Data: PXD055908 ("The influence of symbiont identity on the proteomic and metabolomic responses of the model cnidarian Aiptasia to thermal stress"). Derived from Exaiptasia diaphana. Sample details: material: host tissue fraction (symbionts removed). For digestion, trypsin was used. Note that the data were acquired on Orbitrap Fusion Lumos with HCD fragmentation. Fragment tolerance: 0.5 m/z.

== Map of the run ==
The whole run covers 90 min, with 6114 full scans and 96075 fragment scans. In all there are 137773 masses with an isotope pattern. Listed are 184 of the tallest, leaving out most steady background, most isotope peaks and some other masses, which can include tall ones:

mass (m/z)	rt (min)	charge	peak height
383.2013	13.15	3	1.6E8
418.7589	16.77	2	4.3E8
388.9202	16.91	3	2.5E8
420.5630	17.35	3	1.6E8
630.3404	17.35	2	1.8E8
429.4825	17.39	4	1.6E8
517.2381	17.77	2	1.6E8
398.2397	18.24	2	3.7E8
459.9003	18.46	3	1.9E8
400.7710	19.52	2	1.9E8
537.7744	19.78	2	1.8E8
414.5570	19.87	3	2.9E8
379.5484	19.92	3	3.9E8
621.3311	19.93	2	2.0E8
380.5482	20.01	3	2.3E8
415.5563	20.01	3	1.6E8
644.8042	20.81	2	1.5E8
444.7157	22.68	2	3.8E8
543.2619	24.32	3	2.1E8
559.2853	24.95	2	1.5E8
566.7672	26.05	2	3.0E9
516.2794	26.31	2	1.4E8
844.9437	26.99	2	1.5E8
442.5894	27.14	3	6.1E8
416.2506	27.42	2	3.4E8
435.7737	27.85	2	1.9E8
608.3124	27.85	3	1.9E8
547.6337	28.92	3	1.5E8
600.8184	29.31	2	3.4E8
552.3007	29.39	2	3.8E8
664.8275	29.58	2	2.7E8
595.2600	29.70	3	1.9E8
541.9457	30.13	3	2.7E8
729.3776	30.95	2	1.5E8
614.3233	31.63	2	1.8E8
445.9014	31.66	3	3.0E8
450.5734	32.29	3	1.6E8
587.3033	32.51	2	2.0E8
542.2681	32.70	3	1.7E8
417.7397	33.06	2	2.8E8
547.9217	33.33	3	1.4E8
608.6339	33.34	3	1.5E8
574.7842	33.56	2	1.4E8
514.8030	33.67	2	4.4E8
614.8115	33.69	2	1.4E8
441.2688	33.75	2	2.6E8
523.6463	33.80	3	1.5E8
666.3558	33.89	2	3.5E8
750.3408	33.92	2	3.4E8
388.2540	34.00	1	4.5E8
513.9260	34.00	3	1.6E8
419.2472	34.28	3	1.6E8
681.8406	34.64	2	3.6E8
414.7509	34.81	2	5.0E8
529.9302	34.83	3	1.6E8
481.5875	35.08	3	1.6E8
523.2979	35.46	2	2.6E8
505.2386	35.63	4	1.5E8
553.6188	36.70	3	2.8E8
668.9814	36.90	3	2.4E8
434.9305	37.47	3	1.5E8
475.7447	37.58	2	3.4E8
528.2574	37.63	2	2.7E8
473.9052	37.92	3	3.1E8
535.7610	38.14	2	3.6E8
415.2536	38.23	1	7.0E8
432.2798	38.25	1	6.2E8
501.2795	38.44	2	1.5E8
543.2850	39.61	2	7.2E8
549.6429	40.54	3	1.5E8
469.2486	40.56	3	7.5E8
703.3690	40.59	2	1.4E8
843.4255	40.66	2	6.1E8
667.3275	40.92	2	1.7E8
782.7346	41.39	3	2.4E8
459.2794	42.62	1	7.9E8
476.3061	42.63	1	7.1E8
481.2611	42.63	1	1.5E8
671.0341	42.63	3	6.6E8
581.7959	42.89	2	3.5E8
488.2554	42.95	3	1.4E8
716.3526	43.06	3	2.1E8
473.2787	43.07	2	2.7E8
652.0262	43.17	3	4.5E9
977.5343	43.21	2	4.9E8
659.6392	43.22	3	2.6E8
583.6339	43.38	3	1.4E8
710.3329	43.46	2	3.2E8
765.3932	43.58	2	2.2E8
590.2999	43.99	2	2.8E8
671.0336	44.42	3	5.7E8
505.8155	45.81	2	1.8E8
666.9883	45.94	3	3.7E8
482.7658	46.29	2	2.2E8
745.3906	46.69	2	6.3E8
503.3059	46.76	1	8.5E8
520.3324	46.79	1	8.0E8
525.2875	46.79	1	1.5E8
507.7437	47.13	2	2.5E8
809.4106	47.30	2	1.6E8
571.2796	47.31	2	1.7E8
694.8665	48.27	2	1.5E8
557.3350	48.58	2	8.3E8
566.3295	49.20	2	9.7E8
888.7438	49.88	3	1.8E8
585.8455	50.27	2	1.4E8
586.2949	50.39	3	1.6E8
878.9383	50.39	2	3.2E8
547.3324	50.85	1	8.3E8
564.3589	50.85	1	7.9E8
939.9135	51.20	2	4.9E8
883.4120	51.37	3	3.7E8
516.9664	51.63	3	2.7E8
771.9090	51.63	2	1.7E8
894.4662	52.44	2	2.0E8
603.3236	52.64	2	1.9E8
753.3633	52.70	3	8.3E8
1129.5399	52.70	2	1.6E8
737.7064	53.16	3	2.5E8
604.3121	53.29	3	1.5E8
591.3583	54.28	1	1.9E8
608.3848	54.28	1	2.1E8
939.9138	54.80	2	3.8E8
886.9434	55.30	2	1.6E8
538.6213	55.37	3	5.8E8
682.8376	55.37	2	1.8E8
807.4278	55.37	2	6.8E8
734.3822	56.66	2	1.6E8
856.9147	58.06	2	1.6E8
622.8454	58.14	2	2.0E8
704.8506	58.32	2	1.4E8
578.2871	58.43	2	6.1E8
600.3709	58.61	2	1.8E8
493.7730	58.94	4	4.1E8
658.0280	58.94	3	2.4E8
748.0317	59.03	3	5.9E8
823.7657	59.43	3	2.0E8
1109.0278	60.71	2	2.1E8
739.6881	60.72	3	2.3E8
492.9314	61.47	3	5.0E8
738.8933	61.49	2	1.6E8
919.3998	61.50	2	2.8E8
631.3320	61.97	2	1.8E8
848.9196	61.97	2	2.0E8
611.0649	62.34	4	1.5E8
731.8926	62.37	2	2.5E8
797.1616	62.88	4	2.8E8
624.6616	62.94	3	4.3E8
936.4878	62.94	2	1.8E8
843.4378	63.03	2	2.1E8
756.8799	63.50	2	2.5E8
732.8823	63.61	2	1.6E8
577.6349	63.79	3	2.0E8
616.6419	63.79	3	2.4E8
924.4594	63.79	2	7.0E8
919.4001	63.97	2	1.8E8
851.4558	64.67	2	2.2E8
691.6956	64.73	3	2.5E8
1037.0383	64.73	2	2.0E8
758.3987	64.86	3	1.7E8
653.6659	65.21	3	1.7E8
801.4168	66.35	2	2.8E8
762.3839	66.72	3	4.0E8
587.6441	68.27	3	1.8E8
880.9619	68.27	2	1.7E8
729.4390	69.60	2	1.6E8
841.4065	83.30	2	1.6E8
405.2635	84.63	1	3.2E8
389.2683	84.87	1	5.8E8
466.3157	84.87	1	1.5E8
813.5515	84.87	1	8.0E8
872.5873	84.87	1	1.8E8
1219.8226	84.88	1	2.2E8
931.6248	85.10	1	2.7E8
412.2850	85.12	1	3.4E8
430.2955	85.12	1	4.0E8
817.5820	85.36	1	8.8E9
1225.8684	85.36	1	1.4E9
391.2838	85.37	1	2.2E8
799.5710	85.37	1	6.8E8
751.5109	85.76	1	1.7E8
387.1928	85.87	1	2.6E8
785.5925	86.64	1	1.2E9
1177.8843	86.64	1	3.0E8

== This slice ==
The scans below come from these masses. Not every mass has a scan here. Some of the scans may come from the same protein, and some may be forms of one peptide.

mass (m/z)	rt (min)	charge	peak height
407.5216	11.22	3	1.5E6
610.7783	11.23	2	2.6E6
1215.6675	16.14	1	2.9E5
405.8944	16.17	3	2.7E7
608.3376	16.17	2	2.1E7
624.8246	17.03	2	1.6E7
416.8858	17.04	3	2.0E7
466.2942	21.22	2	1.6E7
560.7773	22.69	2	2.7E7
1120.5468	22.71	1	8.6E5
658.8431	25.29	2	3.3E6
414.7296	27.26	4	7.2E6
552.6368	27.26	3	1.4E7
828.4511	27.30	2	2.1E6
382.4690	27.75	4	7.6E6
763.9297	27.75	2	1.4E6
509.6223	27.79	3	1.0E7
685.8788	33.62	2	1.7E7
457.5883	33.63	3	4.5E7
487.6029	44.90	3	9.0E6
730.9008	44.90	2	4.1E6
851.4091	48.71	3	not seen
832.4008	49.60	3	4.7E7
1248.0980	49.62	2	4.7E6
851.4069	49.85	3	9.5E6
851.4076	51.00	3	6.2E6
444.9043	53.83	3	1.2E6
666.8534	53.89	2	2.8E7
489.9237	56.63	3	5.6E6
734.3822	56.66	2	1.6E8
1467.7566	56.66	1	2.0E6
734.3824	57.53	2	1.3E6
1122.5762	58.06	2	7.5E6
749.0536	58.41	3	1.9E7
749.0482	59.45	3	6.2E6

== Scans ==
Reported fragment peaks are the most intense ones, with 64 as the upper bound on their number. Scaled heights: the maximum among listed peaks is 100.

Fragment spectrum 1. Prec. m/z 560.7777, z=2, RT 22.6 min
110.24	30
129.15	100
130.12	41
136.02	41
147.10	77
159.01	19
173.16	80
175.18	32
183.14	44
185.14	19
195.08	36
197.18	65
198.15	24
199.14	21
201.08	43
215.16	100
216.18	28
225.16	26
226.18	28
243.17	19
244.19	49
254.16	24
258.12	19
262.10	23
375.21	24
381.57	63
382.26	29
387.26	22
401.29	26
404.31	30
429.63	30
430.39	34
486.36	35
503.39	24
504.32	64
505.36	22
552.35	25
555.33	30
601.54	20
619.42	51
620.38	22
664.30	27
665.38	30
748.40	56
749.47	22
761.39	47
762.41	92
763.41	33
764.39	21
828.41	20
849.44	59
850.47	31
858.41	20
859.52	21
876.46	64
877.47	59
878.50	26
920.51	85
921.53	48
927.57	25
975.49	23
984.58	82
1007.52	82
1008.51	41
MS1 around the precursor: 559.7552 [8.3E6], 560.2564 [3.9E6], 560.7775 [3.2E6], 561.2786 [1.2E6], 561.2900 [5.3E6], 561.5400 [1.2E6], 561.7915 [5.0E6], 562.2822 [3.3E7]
Plausible peptides:
- LSATEDELSR	secure
Protein: Uncharacterized protein (A0A913WWE5)
Peak identities: 920.51 [y8], 1007.52 [y9], 173.16 [a2], 504.32 [y4], 849.44 [y7], 748.40 [y6], 619.42 [y5], 244.19 [a3], 921.53 [y8 isotope], 183.14 [b2-H2O], 201.08 [b2], 1008.51 [y9 isotope], 175.18 [y1], 850.47 [y7 isotope], 254.16 [b3-H2O], 375.21 [y3], 262.10 [y2], 749.47 [y6 isotope], 505.36 [y4 isotope], 620.38 [y5 isotope], 859.52 [b8]

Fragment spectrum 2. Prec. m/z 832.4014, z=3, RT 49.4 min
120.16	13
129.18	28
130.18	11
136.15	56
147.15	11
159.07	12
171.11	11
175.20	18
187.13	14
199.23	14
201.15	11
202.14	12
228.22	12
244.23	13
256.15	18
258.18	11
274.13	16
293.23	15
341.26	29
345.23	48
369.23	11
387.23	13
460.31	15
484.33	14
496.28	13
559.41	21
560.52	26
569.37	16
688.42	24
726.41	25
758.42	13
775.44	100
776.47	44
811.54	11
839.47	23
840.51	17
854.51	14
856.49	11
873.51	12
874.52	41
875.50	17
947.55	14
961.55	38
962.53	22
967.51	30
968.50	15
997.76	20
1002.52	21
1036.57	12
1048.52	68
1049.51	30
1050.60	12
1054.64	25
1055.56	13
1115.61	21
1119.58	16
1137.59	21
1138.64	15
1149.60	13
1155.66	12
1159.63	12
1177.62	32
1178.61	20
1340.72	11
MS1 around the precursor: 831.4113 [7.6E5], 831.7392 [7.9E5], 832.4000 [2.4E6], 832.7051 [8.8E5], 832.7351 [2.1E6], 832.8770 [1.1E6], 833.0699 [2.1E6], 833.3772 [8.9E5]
Plausible peptides:
- ISSAHTELQSTYESSVSEVDGLR	secure
Protein: Uncharacterized protein (A0A913WWE5)
Peak identities: 775.44 [y7], 1048.52 [y10], 136.15 [Imm-Y], 345.23 [y3], 776.47 [y7 isotope], 874.52 [y8], 961.55 [y9], 1177.62 [y11], 967.51 [b9], 1049.51 [y10 isotope], 341.26 [b4-H2O], 1054.64 [b10], 726.41 [b7], 688.42 [y6], 839.47 [b8], 962.53 [y9 isotope], 559.41 [y5], 1137.59 [b11-H2O], 1178.61 [y11 isotope], 175.20 [y1], 875.50 [y8 isotope], 569.37 [a6 or b11-H2O++], 460.31 [y4], 968.50 [b9 isotope], 1138.64 [b11-H2O isotope], 484.33 [b9++], 758.42 [y7-NH3], 496.28 [b5], 1055.56 [b10 isotope], 1155.66 [b11], 1159.63 [y11-H2O], 1036.57 [b10-H2O], 1340.72 [y12], 811.54 [b15++], 201.15 [b2], 856.49 [y8-H2O]

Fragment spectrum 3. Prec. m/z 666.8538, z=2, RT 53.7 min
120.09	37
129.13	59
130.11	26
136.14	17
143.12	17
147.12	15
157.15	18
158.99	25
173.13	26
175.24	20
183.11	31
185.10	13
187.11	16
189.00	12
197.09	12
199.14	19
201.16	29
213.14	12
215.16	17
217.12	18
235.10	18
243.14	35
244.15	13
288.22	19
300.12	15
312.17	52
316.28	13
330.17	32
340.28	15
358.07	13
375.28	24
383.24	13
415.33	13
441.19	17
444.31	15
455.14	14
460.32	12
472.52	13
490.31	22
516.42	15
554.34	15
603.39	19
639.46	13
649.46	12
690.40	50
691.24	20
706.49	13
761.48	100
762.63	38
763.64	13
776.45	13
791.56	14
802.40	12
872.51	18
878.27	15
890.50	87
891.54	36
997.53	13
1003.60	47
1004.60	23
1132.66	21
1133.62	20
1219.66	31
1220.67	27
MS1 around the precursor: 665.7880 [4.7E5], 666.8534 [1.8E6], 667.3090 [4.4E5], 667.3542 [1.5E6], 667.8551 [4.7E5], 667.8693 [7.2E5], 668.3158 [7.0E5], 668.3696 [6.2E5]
Plausible peptides:
- ISELEASIDSLR	secure
Protein: Uncharacterized protein (A0A913WWE5)
Peak identities: 761.48 [y7], 890.50 [y8], 312.17 [b3-H2O], 690.40 [y6], 1003.60 [y9], 762.63 [y7 isotope], 891.54 [y8 isotope], 330.17 [b3], 183.11 [b2-H2O], 1219.66 [y11], 201.16 [b2], 1220.67 [y11 isotope], 173.13 [a2], 375.28 [y3], 1004.60 [y9 isotope], 490.31 [y4], 1132.66 [y10], 175.24 [y1], 691.24 [y6 isotope], 603.39 [y5], 288.22 [y2], 872.51 [y8-H2O], 157.15 [y1-H2O], 554.34 [b5-H2O], 415.33 [a4]

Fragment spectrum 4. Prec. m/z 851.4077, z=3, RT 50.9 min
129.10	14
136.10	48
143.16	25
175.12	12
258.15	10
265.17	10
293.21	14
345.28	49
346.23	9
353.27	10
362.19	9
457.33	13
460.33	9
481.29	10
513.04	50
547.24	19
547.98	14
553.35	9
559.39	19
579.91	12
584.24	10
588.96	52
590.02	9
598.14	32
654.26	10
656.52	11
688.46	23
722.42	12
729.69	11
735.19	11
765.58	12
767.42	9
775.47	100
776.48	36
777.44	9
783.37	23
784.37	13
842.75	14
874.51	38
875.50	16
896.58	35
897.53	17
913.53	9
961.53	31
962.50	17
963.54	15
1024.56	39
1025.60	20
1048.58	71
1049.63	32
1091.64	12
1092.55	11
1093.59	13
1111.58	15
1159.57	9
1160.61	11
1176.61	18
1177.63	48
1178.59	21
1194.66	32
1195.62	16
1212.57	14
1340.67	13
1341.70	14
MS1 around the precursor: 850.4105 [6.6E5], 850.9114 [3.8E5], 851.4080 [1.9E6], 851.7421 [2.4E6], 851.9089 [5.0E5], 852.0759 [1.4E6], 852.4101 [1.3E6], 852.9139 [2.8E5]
Plausible peptides:
- ISSAH[Carbamidomethyl]TELQSTYESSVSEVDGLR	uncertain
- [Carbamidomethyl]-ISSAHTELQSTYESSVSEVDGLR	outside chance
Same sequence; the site is what is uncertain.
Protein: Uncharacterized protein (A0A913WWE5), if the peptide is right
Peak identities for the first candidate: 775.47 [y7], 1048.58 [y10], 513.04 [b9++], 345.28 [y3], 1177.63 [y11], 136.10 [Imm-Y], 1024.56 [b9], 874.51 [y8], 776.48 [y7 isotope], 896.58 [b8], 1049.63 [y10 isotope], 1194.66 [b11-H2O], 961.53 [y9], 783.37 [b7], 688.46 [y6], 1178.59 [y11 isotope], 1025.60 [b9 isotope], 559.39 [y5], 1176.61 [y21++], 962.50 [y9 isotope], 897.53 [b8 isotope], 875.50 [y8 isotope], 1195.62 [b11-H2O isotope], 1111.58 [b10], 1212.57 [b11], 1093.59 [b10-H2O], 784.37 [b7 isotope], 1340.67 [y12], 175.12 [y1], 1160.61 [y11-NH3], 654.26 [b6], 481.29 [y9++], 1159.57 [y11-H2O], 553.35 [b5], 460.33 [y4]

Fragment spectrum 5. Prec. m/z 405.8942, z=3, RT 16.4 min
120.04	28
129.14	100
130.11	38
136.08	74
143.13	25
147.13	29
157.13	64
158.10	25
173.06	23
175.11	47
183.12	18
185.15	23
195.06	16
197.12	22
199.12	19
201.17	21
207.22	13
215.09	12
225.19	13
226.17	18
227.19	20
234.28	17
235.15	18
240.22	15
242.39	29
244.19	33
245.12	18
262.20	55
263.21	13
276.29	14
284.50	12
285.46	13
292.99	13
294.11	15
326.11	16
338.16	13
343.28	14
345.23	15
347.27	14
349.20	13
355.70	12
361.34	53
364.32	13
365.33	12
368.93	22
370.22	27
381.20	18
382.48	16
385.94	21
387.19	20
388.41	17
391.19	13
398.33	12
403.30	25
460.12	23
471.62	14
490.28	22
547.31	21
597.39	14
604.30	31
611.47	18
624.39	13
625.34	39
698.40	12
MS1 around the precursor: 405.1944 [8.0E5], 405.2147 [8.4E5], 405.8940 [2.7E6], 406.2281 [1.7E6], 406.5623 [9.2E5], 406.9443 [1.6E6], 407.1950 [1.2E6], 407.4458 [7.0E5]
Plausible peptides:
- LKQLENEVSR	secure
Protein: Uncharacterized protein (A0A913WWE5)
Peak identities: 157.13 [y1-H2O], 262.20 [y2], 361.34 [y3], 175.11 [y1], 244.19 [y2-H2O], 604.30 [y5], 370.22 [b3], 490.28 [y4], 343.28 [y3-H2O], 225.19 [b2-NH3]

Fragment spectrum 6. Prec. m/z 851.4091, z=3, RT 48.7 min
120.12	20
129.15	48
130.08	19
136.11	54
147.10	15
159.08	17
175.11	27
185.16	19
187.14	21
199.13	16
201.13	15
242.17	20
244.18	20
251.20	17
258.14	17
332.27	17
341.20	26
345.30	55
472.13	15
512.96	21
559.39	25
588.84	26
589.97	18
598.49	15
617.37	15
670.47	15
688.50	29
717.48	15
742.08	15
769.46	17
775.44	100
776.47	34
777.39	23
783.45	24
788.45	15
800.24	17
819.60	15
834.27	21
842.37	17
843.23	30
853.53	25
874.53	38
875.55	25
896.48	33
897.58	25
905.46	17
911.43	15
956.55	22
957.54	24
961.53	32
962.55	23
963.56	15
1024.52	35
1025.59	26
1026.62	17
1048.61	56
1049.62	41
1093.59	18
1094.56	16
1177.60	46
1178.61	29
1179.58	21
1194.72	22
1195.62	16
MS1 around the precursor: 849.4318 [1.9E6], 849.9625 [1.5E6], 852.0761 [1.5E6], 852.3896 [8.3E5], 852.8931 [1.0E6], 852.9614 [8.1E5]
Relative to scan 2, this peptide measures about 57.02 Da heavier. The peaks in common include that scan's y1, y3, y5, y7, y8, y9, y10 and y11. Shifted by that mass, divided by the ion's charge: that scan's b7 to 783.45, b8 to 896.48, b9 to 1024.52, b9++ to 512.96.
Plausible peptides:
- ISSAH[Carbamidomethyl]TELQSTYESSVSEVDGLR	uncertain
- ISSAHTE[Carbamidomethyl]LQSTYESSVSEVDGLR	outside chance
Same sequence; the site is what is uncertain.
Protein: Uncharacterized protein (A0A913WWE5), if the peptide is right
Peak identities for the first candidate: 775.44 [y7], 1048.61 [y10], 345.30 [y3], 136.11 [Imm-Y], 1177.60 [y11], 1049.62 [y10 isotope], 874.53 [y8], 1024.52 [b9], 776.47 [y7 isotope], 896.48 [b8], 961.53 [y9], 1178.61 [y11 isotope], 688.50 [y6 or b12++], 175.11 [y1], 1025.59 [b9 isotope], 341.20 [b4-H2O], 875.55 [y8 isotope], 559.39 [y5], 783.45 [b7], 962.55 [y9 isotope], 512.96 [b9++], 1093.59 [b10-H2O], 201.13 [b2]

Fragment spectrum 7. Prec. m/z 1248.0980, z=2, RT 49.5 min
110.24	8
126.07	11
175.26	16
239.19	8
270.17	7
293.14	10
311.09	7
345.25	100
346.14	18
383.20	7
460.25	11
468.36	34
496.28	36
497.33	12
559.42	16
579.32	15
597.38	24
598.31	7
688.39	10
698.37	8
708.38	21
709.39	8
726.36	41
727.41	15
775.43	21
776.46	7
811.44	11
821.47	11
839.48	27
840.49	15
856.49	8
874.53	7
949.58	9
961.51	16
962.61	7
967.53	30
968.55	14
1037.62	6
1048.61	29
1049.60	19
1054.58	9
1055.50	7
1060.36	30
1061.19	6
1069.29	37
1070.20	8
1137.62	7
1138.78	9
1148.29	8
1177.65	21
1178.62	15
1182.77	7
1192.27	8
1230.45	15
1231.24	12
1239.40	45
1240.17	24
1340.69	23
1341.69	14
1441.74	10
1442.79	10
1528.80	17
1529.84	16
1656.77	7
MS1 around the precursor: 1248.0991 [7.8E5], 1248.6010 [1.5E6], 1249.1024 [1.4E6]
The same neutral mass as scan 2, in a different charge state and at about the same time. The peaks in common include that scan's y5, y6, y7, y8, y9, y10, y11 and y12.
Plausible peptides:
- ISSAHTELQSTYESSVSEVDGLR	secure
Protein: Uncharacterized protein (A0A913WWE5)
Peak identities: 345.25 [y3], 1239.40 [precursor-H2O++], 726.36 [b7], 1069.29 [y19++], 496.28 [b5], 468.36 [a5], 967.53 [b9], 1048.61 [y10], 839.48 [b8], 597.38 [b6], 1340.69 [y12], 708.38 [b7-H2O], 775.43 [y7], 1177.65 [y11], 1049.60 [y10 isotope], 1528.80 [y14], 1529.84 [y14 isotope], 559.42 [y5], 175.26 [y1], 961.51 [y9], 727.41 [b7 isotope], 1178.62 [y11 isotope], 840.49 [b8 isotope], 579.32 [b6-H2O], 968.55 [b9 isotope], 1341.69 [y12 isotope], 497.33 [b5 isotope], 811.44 [a8], 460.25 [y4], 821.47 [b8-H2O], 1441.74 [y13], 1442.79 [y13 isotope], 688.39 [y6], 949.58 [b9-H2O], 1054.58 [b10], 1148.29 [y21++], 110.24 [Imm-H], 698.37 [a7], 856.49 [y8-H2O], 1656.77 [y15], 270.17 [b3-H2O], 1182.77 [y22-H2O++], 962.61 [y9 isotope], 598.31 [b6 isotope], 1055.50 [b10 isotope], 776.46 [y7 isotope], 874.53 [y8], 1137.62 [b11-H2O], 1037.62 [b10-NH3]

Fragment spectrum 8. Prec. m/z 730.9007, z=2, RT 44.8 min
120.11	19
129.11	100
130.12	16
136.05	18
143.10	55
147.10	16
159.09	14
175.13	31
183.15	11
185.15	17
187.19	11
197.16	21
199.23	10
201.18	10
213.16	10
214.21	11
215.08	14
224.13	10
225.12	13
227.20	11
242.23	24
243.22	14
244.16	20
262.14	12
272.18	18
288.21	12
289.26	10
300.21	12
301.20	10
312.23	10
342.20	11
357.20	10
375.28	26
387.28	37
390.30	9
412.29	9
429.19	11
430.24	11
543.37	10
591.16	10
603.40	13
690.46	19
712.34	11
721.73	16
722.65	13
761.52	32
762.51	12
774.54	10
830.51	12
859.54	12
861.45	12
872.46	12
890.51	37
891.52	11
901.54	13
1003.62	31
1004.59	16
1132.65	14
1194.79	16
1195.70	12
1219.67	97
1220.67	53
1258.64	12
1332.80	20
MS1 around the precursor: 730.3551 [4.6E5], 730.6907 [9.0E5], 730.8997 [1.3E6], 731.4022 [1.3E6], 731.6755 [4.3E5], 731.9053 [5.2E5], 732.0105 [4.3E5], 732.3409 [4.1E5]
Relative to scan 3, the neutral mass is about 128.09 Da heavier. Recurring here: scan 3's y3, y5, y6, y7, y8, y9, y10 and y11.
Plausible peptides:
- KISELEASIDSLR	secure
Protein: Uncharacterized protein (A0A913WWE5)
Peak identities: 1219.67 [y11], 1220.67 [y11 isotope], 890.51 [y8], 761.52 [y7], 1003.62 [y9], 175.13 [y1], 375.28 [y3], 242.23 [b2], 1332.80 [y12], 690.46 [y6], 1004.59 [y9 isotope], 1132.65 [y10], 225.12 [b2-NH3], 603.40 [y5], 762.51 [y7 isotope], 872.46 [y8-H2O], 830.51 [a8], 288.21 [y2], 891.52 [y8 isotope], 214.21 [a2], 543.37 [a5], 224.13 [b2-H2O], 312.23 [b3-NH3]

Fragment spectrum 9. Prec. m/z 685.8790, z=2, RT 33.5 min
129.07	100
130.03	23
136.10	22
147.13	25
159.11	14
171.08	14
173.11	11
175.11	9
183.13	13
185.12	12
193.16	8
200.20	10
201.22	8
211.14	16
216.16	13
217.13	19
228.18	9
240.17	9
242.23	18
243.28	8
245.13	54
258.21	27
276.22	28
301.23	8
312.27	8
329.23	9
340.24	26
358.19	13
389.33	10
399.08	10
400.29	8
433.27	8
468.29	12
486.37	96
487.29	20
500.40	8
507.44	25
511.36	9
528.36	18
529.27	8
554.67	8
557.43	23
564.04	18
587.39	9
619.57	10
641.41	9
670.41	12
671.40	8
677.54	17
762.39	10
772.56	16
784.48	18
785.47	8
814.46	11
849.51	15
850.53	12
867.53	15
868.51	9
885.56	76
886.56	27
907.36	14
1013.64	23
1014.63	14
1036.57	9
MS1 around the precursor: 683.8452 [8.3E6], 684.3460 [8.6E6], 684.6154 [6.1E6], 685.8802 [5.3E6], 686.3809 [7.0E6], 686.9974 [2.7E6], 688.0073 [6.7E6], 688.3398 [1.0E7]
Plausible peptides:
- DELKTNLAPLEK	secure
Protein: Uncharacterized protein (A0A913WWE5)
Peak identities: 129.07 [y1-H2O], 486.37 [y4], 885.56 [y8], 245.13 [b2], 276.22 [y2], 886.56 [y8 isotope], 258.21 [y2-H2O], 340.24 [b3-H2O], 507.44 [y9++], 147.13 [y1], 557.43 [y5], 1013.64 [y9], 487.29 [y4 isotope], 217.13 [a2], 784.48 [y7], 564.04 [y10++], 867.53 [b8-H2O or y8-H2O], 1014.63 [y9 isotope], 358.19 [b3], 670.41 [y6], 468.29 [b4-H2O or y4-H2O], 814.46 [b7], 389.33 [y3], 587.39 [b5], 785.47 [y7 isotope]

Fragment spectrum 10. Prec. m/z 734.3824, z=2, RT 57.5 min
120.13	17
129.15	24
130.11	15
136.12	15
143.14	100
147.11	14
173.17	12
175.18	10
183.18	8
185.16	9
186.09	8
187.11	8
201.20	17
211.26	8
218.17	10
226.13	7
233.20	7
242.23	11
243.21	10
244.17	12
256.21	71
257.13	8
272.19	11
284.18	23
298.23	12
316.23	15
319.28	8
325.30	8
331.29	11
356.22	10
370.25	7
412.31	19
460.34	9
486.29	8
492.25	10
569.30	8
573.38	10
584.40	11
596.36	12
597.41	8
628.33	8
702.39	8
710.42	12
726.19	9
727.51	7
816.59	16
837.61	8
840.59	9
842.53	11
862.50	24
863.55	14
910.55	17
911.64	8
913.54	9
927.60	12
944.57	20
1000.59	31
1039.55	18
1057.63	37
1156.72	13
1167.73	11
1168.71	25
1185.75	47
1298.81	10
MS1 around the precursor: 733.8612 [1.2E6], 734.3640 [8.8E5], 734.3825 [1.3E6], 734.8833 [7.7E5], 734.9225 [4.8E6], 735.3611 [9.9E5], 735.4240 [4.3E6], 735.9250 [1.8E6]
Plausible peptides:
- ISDLESLYEVTAK	secure
Protein: Uncharacterized protein (A0A913WWE5)
Peak identities: 129.15 [y1-H2O], 412.31 [y7++], 1039.55 [y9], 201.20 [b2], 910.55 [y8], 316.23 [b3], 136.12 [Imm-Y], 147.11 [y1], 298.23 [b3-H2O], 710.42 [y6], 173.17 [a2], 218.17 [y2], 183.18 [b2-H2O], 911.64 [y8 isotope], 319.28 [y3]

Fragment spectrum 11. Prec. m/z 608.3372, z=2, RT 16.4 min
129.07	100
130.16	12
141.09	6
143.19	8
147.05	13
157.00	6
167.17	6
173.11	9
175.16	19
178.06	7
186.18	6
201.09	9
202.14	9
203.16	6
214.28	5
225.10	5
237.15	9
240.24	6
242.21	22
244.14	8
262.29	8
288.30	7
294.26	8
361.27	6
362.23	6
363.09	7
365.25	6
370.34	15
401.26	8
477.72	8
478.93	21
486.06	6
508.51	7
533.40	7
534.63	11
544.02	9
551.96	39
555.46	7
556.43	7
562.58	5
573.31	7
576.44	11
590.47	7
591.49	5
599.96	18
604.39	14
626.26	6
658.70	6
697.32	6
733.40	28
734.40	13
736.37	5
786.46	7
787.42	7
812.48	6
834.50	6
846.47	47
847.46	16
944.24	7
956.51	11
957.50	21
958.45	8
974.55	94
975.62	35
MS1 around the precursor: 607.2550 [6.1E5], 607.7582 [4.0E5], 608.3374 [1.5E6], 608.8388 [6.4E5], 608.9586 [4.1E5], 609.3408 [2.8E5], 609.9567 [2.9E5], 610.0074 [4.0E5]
The same neutral mass as scan 5, at another charge and at about the same time. Shared peaks include that scan's b3, y1, y2, y3 and y5.
Plausible peptides:
- LKQLENEVSR	secure
Protein: Uncharacterized protein (A0A913WWE5)
Peak identities: 974.55 [y8], 846.47 [y7], 551.96 [y9++], 975.62 [y8 isotope], 733.40 [y6], 242.21 [b2], 478.93 [y8-H2O++], 957.50 [y8-NH3], 175.16 [y1], 847.46 [y7 isotope], 370.34 [b3], 604.39 [y5], 734.40 [y6 isotope], 956.51 [y8-H2O], 958.45 [y8-NH3 isotope], 262.29 [y2], 244.14 [y2-H2O], 361.27 [y3], 214.28 [a2]

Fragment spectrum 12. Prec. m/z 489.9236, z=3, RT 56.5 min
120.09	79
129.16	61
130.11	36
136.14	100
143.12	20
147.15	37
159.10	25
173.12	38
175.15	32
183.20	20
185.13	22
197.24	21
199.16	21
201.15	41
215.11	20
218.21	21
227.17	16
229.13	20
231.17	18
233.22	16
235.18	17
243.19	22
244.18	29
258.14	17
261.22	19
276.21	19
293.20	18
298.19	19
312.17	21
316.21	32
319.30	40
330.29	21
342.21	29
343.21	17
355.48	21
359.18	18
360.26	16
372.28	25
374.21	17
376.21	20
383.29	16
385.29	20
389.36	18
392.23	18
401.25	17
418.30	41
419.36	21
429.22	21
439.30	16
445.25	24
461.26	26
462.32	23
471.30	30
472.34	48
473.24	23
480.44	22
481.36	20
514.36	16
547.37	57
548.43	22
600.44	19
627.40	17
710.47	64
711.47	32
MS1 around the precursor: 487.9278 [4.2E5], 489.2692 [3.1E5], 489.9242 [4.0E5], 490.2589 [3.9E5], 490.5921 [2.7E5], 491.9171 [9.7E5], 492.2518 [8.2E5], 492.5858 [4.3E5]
The same neutral mass as scan 10, in a different charge state. Shared peaks include that scan's b2, b3, y1, y2, y3 and y6.
Plausible peptides:
- ISDLESLYEVTAK	secure
Protein: Uncharacterized protein (A0A913WWE5)
Peak identities: 136.14 [Imm-Y], 710.47 [y6], 129.16 [y1-H2O], 547.37 [y5], 418.30 [y4], 201.15 [b2], 319.30 [y3], 173.12 [a2], 147.15 [y1], 316.21 [b3], 711.47 [y6 isotope], 461.26 [b8++], 548.43 [y5 isotope], 429.22 [b4], 218.21 [y2], 183.20 [b2-H2O], 298.19 [b3-H2O], 627.40 [b6-H2O], 401.25 [y4-NH3 or a4]

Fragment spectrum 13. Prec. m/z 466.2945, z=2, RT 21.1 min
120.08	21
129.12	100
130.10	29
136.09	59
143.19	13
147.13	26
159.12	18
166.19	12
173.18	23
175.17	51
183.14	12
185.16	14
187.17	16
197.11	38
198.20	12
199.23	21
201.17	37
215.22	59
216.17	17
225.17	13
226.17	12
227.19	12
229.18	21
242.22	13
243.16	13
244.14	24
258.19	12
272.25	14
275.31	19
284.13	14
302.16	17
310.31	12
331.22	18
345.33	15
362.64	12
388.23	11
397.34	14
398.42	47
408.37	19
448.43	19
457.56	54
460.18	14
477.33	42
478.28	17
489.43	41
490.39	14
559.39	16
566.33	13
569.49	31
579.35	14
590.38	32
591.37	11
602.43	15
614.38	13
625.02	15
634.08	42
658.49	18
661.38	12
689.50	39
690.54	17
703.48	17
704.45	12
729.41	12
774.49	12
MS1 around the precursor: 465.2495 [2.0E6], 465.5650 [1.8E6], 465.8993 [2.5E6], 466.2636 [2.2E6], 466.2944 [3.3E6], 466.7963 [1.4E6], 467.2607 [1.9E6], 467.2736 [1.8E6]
Plausible peptides:
- ELSITIKK	secure
Protein: Uncharacterized protein (A0A913WWE5)
Peak identities: 129.12 [y1-H2O], 215.22 [a2], 457.56 [precursor-H2O++], 489.43 [y4], 689.50 [y6], 147.13 [y1], 275.31 [y2], 690.54 [y6 isotope], 302.16 [a3], 602.43 [y5], 345.33 [y6++], 490.39 [y4 isotope], 225.17 [b2-H2O], 258.19 [y2-NH3], 388.23 [y3]

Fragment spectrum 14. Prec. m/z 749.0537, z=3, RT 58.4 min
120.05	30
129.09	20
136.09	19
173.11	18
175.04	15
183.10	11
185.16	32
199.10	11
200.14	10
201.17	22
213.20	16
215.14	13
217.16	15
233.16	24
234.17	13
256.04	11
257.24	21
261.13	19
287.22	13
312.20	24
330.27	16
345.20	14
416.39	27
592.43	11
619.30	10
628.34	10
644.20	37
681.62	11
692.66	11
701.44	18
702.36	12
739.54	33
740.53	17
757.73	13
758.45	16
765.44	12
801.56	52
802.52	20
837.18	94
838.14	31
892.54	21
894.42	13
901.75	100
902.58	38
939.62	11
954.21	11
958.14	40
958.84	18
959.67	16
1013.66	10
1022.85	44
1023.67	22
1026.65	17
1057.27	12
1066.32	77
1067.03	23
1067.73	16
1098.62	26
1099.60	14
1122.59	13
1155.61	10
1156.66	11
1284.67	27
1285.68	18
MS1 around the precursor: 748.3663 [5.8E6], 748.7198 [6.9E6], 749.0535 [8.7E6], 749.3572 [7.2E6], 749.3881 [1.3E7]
Plausible peptides:
- ISELEASIDSLRVENGDLQR selected as M+1	secure
Protein: Uncharacterized protein (A0A913WWE5)
Peak identities: 901.75 [y16++], 837.18 [y15++], 1066.32 [y19++], 801.56 [y14++], 1022.85 [y18++], 958.14 [y17++], 644.20 [y11++], 416.39 [y3], 312.20 [b3-H2O], 201.17 [b2], 173.11 [a2], 701.44 [y12++], 1026.65 [b19-H2O++], 330.27 [b3], 175.04 [y1], 183.10 [b2-H2O]

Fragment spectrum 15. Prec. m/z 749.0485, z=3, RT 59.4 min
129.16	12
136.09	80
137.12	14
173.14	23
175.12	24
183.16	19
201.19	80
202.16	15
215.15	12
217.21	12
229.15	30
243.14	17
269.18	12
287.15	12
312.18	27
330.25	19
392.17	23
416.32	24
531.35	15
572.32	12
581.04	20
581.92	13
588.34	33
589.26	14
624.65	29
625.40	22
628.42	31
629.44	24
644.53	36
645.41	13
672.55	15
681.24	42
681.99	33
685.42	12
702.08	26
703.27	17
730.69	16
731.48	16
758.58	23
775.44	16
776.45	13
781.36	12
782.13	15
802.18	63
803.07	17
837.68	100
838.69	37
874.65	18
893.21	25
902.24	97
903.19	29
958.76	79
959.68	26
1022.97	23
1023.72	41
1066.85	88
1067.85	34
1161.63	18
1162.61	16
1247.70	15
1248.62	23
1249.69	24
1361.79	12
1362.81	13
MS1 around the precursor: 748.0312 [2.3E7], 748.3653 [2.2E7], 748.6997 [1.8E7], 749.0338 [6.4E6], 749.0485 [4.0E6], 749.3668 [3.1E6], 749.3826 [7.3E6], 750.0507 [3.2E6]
Relative to scan 3, the neutral mass is about 912.43 Da heavier. Shared peaks include that scan's b2, b3 and y1.
Plausible peptides:
- ISELEASIDSLRVEN[Deamidated]GDLQR	probable
Protein: Uncharacterized protein (A0A913WWE5)
Peak identities: 837.68 [y15++], 902.24 [y16++], 1066.85 [y19++], 201.19 [b2], 958.76 [y17++], 802.18 [y14++], 644.53 [y11++], 588.34 [y5], 312.18 [b3-H2O], 702.08 [y12++], 175.12 [y1], 416.32 [y3], 173.14 [a2], 1022.97 [y18++], 758.58 [y13++], 625.40 [b6-H2O], 330.25 [b3], 183.16 [b2-H2O], 531.35 [y4], 589.26 [y5 isotope], 685.42 [y6-H2O], 572.32 [b5]

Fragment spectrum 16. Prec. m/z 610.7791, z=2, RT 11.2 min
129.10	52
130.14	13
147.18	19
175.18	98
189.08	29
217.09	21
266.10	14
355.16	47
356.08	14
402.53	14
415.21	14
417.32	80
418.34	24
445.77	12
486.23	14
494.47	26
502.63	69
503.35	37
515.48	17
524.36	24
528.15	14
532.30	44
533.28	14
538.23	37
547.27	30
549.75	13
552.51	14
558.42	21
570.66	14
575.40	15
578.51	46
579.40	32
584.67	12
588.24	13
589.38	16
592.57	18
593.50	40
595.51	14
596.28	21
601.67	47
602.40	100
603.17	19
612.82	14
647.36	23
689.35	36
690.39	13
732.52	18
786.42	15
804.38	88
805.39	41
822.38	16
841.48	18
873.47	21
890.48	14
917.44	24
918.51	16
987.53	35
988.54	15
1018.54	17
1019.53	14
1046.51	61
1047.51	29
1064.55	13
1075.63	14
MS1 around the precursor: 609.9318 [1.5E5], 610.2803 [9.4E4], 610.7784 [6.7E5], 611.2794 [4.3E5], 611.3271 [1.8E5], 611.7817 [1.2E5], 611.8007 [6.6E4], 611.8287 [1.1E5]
Plausible peptides:
- SENSRDDLER	secure
Protein: Uncharacterized protein (A0A913WWE5)
Peak identities: 175.18 [y1], 804.38 [b7], 417.32 [y3], 1046.51 [b9], 601.67 [precursor-H2O++], 532.30 [y4], 805.39 [b7 isotope], 689.35 [b6], 189.08 [a2], 1047.51 [b9 isotope], 917.44 [b8], 647.36 [y5], 873.47 [y7-NH3], 217.09 [b2], 1018.54 [a9], 918.51 [b8 isotope], 786.42 [y6-NH3 or b7-H2O], 533.28 [y4 isotope], 890.48 [y7], 690.39 [b6 isotope], 445.77 [y7++]

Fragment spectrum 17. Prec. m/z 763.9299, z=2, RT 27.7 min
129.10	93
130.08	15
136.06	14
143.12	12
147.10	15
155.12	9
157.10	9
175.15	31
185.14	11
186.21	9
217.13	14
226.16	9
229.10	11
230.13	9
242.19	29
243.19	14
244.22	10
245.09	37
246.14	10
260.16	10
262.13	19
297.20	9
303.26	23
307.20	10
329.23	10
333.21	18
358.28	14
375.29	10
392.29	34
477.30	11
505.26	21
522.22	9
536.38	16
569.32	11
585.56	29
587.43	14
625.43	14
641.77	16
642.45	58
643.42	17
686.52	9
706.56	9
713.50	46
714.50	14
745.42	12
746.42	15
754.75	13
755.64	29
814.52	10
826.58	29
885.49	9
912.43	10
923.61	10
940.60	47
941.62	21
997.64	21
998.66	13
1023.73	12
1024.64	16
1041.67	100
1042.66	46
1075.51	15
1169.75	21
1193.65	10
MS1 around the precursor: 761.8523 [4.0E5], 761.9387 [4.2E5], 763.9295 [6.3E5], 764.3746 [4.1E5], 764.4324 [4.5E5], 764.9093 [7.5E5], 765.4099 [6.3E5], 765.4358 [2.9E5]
Compared with scan 9, this peptide measures about 156.10 Da heavier. Recurring here: that scan's b2, b3, b5 and b7. Shifted by that mass: that scan's y1 to 303.26 (y2 here), y4 to 642.45 (y5 here), y5 to 713.50 (y6 here), y6 to 826.58 (y7 here), y7 to 940.60 (y8 here).
Plausible peptides:
- DELKTNLAPLEKR	secure
Protein: Uncharacterized protein (A0A913WWE5)
Peak identities: 1041.67 [y9], 642.45 [y5], 940.60 [y8], 713.50 [y6], 1042.66 [y9 isotope], 245.09 [b2], 175.15 [y1], 826.58 [y7], 585.56 [y10++], 303.26 [y2], 1169.75 [y10], 941.62 [y8 isotope], 643.42 [y5 isotope], 1024.64 [y9-NH3], 358.28 [b3], 217.13 [a2], 714.50 [y6 isotope], 625.43 [y5-NH3], 587.43 [b5], 569.32 [b5-H2O], 814.52 [b7], 923.61 [y8-NH3], 157.10 [y1-H2O], 706.56 [y12++], 885.49 [b8]

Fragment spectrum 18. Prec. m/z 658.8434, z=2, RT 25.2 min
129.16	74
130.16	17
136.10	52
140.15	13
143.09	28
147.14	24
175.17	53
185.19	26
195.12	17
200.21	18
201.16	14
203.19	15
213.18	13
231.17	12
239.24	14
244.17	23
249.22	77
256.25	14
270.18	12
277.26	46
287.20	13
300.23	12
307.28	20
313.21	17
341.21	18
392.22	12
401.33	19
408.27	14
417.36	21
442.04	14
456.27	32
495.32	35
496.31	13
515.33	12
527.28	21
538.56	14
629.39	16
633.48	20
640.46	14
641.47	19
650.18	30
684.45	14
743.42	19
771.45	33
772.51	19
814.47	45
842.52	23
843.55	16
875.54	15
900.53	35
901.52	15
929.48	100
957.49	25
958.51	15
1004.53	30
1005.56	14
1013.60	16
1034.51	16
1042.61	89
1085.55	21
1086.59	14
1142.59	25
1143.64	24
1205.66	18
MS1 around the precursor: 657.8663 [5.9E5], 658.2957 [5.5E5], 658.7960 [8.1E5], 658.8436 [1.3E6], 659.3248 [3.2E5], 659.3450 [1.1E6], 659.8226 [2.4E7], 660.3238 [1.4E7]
Plausible peptides:
- VRE[Carbamidomethyl]LESEIER	outside chance
- [Carbamidomethyl]-VRELESEIER	outside chance
Same sequence; the site is what is uncertain.
Protein: Uncharacterized protein (A0A913WWE5), if the peptide is right
Peak identities for the first candidate: 175.17 [y1], 900.53 [b7], 771.45 [b6], 650.18 [precursor-H2O++], 1142.59 [b9], 417.36 [y3], 527.28 [a4], 633.48 [y5], 772.51 [b6 isotope], 743.42 [a6], 1013.60 [b8], 901.52 [b7 isotope], 875.54 [y7], 684.45 [b5], 256.25 [b2], 239.24 [b2-NH3], 287.20 [y2-NH3]

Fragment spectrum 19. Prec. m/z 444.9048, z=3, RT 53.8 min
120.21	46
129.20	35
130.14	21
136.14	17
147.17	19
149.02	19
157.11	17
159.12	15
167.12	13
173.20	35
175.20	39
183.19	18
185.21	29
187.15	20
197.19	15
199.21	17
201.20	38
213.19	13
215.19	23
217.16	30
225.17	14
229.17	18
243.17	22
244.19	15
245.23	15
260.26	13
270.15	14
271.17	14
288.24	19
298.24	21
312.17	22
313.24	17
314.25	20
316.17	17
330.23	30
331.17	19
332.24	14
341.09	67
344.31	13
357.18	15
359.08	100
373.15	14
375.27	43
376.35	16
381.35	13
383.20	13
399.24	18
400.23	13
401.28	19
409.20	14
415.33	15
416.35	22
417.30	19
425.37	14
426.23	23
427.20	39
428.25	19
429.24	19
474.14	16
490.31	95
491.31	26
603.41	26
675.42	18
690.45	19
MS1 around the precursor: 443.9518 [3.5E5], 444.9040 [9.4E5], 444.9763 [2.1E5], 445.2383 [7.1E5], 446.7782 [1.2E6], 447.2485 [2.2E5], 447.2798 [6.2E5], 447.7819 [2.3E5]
The same neutral mass as scan 3, in a different charge state and at about the same time. Recurring here: that scan's b2, b3, y1, y2, y3, y4, y5 and y6.
Plausible peptides:
- ISELEASIDSLR	secure
Protein: Uncharacterized protein (A0A913WWE5)
Peak identities: 490.31 [y4], 375.27 [y3], 175.20 [y1], 201.20 [b2], 173.20 [a2], 330.23 [b3], 603.41 [y5], 491.31 [y4 isotope], 312.17 [b3-H2O], 690.45 [y6], 288.24 [y2], 183.19 [b2-H2O], 376.35 [y3 isotope], 415.33 [a4], 381.35 [y7++]

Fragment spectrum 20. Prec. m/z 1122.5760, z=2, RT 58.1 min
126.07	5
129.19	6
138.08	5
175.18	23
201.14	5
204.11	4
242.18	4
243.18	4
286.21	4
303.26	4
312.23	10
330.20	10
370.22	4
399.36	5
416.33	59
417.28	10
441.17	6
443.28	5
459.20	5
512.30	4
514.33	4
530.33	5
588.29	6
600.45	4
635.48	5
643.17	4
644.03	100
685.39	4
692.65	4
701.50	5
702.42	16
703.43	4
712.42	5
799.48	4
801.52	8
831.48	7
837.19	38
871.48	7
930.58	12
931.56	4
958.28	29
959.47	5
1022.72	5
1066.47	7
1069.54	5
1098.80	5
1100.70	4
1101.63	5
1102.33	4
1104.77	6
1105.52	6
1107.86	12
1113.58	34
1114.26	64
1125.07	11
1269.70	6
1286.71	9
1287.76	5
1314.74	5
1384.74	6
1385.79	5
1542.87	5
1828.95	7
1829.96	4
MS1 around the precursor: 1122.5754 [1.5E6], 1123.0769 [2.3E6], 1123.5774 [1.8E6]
Relative to scan 15, this peptide measures about 0.99 Da lighter. Recurring here: that scan's b3, y1, y3, y5, y11++, y15++, y17++ and y18++.
Plausible peptides:
- ISELEASIDSLRVENGDLQR	secure
Protein: Uncharacterized protein (A0A913WWE5)
Peak identities: 644.03 [y11++], 416.33 [y3], 837.19 [y15++], 1113.58 [precursor-H2O++], 958.28 [y17++], 175.18 [y1], 702.42 [y6], 930.58 [y8 or a9], 417.28 [y3 isotope], 312.23 [b3-H2O], 330.20 [b3], 1286.71 [y11], 801.52 [y14++], 831.48 [y7], 1828.95 [b17], 588.29 [y5], 1384.74 [y12-NH3], 1269.70 [y11-NH3], 701.50 [y12++], 712.42 [b7-H2O], 1542.87 [b14], 1069.54 [y9-NH3], 443.28 [b4], 201.14 [b2], 1287.76 [y11 isotope], 1022.72 [y18++], 1314.74 [b12], 399.36 [y3-NH3], 703.43 [y6 isotope], 514.33 [y4-NH3], 286.21 [y2-NH3], 303.26 [y2], 1829.96 [b17 isotope], 685.39 [y6-NH3], 600.45 [y10++]

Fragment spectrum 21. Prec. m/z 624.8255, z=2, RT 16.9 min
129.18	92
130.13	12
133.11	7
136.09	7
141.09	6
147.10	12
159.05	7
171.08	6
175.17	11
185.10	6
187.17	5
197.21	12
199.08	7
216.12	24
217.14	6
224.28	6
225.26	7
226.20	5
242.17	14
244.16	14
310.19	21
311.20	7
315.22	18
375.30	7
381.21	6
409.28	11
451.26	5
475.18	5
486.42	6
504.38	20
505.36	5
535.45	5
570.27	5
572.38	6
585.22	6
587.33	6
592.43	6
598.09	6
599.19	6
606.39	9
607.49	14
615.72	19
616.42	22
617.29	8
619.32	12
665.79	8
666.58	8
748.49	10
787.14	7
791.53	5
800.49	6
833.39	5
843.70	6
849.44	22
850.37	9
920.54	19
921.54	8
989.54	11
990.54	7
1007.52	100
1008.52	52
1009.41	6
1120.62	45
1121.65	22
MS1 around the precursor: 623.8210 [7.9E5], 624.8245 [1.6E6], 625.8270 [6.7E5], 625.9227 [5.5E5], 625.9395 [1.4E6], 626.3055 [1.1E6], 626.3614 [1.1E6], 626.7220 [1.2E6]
Against scan 1, this peptide measures about 128.10 Da heavier. Shared peaks include scan 1's y1, y3, y4, y5, y6, y7, y8 and y9.
Plausible peptides:
- KLSATEDELSR	secure
Protein: Uncharacterized protein (A0A913WWE5)
Peak identities: 1007.52 [y9], 1008.52 [y9 isotope], 1120.62 [y10], 849.44 [y7], 1121.65 [y10 isotope], 310.19 [y5++], 504.38 [y4], 920.54 [y8], 615.72 [precursor-H2O++], 242.17 [b2], 244.16 [y2-H2O], 619.32 [y5], 175.17 [y1], 989.54 [y9-H2O], 748.49 [y6], 850.37 [y7 isotope], 921.54 [y8 isotope], 225.26 [b2-NH3], 375.30 [y3], 224.28 [b2-H2O], 505.36 [y4 isotope]

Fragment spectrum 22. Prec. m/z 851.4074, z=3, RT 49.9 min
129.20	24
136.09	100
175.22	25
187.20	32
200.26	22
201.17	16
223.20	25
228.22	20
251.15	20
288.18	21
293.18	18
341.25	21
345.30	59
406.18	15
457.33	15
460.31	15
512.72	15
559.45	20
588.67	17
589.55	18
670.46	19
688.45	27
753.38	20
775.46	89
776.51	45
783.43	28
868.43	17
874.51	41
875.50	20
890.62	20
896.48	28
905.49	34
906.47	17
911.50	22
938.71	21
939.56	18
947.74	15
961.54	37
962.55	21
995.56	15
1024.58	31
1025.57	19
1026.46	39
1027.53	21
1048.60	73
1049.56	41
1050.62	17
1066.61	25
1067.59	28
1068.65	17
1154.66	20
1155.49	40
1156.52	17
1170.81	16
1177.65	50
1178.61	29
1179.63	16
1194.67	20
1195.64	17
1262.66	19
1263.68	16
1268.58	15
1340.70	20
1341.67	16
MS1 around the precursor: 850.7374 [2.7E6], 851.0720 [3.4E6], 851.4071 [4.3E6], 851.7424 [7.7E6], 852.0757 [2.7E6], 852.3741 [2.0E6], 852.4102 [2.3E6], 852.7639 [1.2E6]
Relative to scan 2, the neutral mass is about 57.02 Da heavier. Recurring here: that scan's y5, y6, y7, y8, y9, y10, y11 and y12. Moved by the same mass, divided by the ion's charge: scan 2's b7 to 783.43, b8 to 896.48, b9 to 1024.58, b9++ to 512.72.
Plausible peptides:
- ISSAH[Carbamidomethyl]TELQSTYESSVSEVDGLR	uncertain
- ISSAHTE[Carbamidomethyl]LQSTYESSVSEVDGLR	outside chance
Same sequence; the site is what is uncertain.
Protein: Uncharacterized protein (A0A913WWE5), if the peptide is right
Peak identities for the first candidate: 136.09 [Imm-Y], 775.46 [y7], 1048.60 [y10], 345.30 [y3], 1177.65 [y11], 776.51 [y7 isotope], 1049.56 [y10 isotope], 874.51 [y8], 961.54 [y9], 1024.58 [b9], 1178.61 [y11 isotope], 783.43 [b7], 896.48 [b8], 688.45 [y6], 175.22 [y1], 962.55 [y9 isotope], 341.25 [b4-H2O], 288.18 [b3 or y2], 1340.70 [y12], 875.50 [y8 isotope], 559.45 [y5], 1194.67 [b11-H2O], 670.46 [y6-H2O], 1025.57 [b9 isotope], 589.55 [y11++], 1195.64 [b11-H2O isotope], 1341.67 [y12 isotope], 512.72 [b9++], 460.31 [y4]

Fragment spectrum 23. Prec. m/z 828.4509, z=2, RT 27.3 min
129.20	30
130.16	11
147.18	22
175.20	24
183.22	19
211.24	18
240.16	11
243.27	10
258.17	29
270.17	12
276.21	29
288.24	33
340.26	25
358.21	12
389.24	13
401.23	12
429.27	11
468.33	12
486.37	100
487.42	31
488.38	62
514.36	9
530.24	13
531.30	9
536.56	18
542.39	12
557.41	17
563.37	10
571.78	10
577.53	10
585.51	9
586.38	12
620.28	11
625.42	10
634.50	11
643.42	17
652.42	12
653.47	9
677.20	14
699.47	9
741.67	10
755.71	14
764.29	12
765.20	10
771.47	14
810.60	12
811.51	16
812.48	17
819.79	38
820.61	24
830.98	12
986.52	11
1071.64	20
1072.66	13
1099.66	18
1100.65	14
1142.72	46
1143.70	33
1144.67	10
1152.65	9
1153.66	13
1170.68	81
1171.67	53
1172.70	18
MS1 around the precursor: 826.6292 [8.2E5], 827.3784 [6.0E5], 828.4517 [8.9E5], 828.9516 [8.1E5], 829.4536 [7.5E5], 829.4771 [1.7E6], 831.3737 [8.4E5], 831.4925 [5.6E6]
Compared with scan 9, the neutral mass is about 285.14 Da heavier. Shared peaks include that scan's y1, y2, y3, y4 and y5. Shifted by that mass: scan 9's b2 to 530.24 (b4 here), b3 to 643.42 (b5 here), b7 to 1099.66 (b9 here).
Plausible peptides:
- ERDELKTNLAPLEK	secure
Protein: Uncharacterized protein (A0A913WWE5)
Peak identities: 486.37 [y4], 1170.68 [b10], 1171.67 [b10 isotope], 1142.72 [a10], 819.79 [precursor-H2O++], 487.42 [y4 isotope], 129.20 [y1-H2O], 276.21 [y2], 258.17 [a2 or y2-H2O], 147.18 [y1], 1071.64 [a9], 1099.66 [b9], 557.41 [y5], 643.42 [b5], 771.47 [b6], 1100.65 [b9 isotope], 530.24 [b4], 389.24 [y3], 1153.66 [b10-NH3], 401.23 [b3], 468.33 [y4-H2O], 764.29 [y13++], 986.52 [b8], 1152.65 [b10-H2O]

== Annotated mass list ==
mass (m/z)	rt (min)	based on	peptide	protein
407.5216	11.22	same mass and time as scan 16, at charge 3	SENSRDDLER	Uncharacterized protein (A0A913WWE5)
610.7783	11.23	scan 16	SENSRDDLER	Uncharacterized protein (A0A913WWE5)
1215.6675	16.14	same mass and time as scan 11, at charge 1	LKQLENEVSR	Uncharacterized protein (A0A913WWE5)
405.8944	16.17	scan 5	LKQLENEVSR	Uncharacterized protein (A0A913WWE5)
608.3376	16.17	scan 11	LKQLENEVSR	Uncharacterized protein (A0A913WWE5)
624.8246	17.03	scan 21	KLSATEDELSR	Uncharacterized protein (A0A913WWE5)
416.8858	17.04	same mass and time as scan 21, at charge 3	KLSATEDELSR	Uncharacterized protein (A0A913WWE5)
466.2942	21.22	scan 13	ELSITIKK	Uncharacterized protein (A0A913WWE5)
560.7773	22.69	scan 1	LSATEDELSR	Uncharacterized protein (A0A913WWE5)
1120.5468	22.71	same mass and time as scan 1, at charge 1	LSATEDELSR	Uncharacterized protein (A0A913WWE5)
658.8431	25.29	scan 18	VRE[Carbamidomethyl]LESEIER (only a guess)	Uncharacterized protein (A0A913WWE5), if the peptide is right
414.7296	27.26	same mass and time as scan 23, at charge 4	ERDELKTNLAPLEK	Uncharacterized protein (A0A913WWE5)
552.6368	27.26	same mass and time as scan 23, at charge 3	ERDELKTNLAPLEK	Uncharacterized protein (A0A913WWE5)
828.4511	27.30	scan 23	ERDELKTNLAPLEK	Uncharacterized protein (A0A913WWE5)
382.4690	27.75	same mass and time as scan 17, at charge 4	DELKTNLAPLEKR	Uncharacterized protein (A0A913WWE5)
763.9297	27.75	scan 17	DELKTNLAPLEKR	Uncharacterized protein (A0A913WWE5)
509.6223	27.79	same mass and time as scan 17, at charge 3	DELKTNLAPLEKR	Uncharacterized protein (A0A913WWE5)
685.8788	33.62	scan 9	DELKTNLAPLEK	Uncharacterized protein (A0A913WWE5)
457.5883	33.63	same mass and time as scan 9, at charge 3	DELKTNLAPLEK	Uncharacterized protein (A0A913WWE5)
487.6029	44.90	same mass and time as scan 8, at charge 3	KISELEASIDSLR	Uncharacterized protein (A0A913WWE5)
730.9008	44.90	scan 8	KISELEASIDSLR	Uncharacterized protein (A0A913WWE5)
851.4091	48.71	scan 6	ISSAH[Carbamidomethyl]TELQSTYESSVSEVDGLR (uncertain)	Uncharacterized protein (A0A913WWE5), if the peptide is right
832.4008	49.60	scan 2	ISSAHTELQSTYESSVSEVDGLR	Uncharacterized protein (A0A913WWE5)
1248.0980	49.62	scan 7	ISSAHTELQSTYESSVSEVDGLR	Uncharacterized protein (A0A913WWE5)
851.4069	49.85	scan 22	ISSAH[Carbamidomethyl]TELQSTYESSVSEVDGLR (uncertain)	Uncharacterized protein (A0A913WWE5), if the peptide is right
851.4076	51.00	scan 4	ISSAH[Carbamidomethyl]TELQSTYESSVSEVDGLR (only a guess)	Uncharacterized protein (A0A913WWE5), if the peptide is right
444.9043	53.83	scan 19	ISELEASIDSLR	Uncharacterized protein (A0A913WWE5)
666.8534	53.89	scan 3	ISELEASIDSLR	Uncharacterized protein (A0A913WWE5)
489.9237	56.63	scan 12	ISDLESLYEVTAK	Uncharacterized protein (A0A913WWE5)
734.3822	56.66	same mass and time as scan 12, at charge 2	ISDLESLYEVTAK	Uncharacterized protein (A0A913WWE5)
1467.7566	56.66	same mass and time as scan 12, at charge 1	ISDLESLYEVTAK	Uncharacterized protein (A0A913WWE5)
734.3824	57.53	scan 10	ISDLESLYEVTAK	Uncharacterized protein (A0A913WWE5)
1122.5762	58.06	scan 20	ISELEASIDSLRVENGDLQR	Uncharacterized protein (A0A913WWE5)
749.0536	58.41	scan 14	ISELEASIDSLRVENGDLQR selected as M+1	Uncharacterized protein (A0A913WWE5)
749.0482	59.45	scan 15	ISELEASIDSLRVEN[Deamidated]GDLQR	Uncharacterized protein (A0A913WWE5)

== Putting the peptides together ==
- Scans 1, 2, 3, 5, 7, 8, 9, 10, 11, 12, 13, 14, 15, 16, 17, 19, 20, 21 and 23: 13 peptides of Uncharacterized protein (A0A913WWE5). These scans cover residues 358-396, 401-410, 425-447, 457-484 and 495-504 of its 2825 residues. Scans 4, 6, 18 and 22 may belong here too.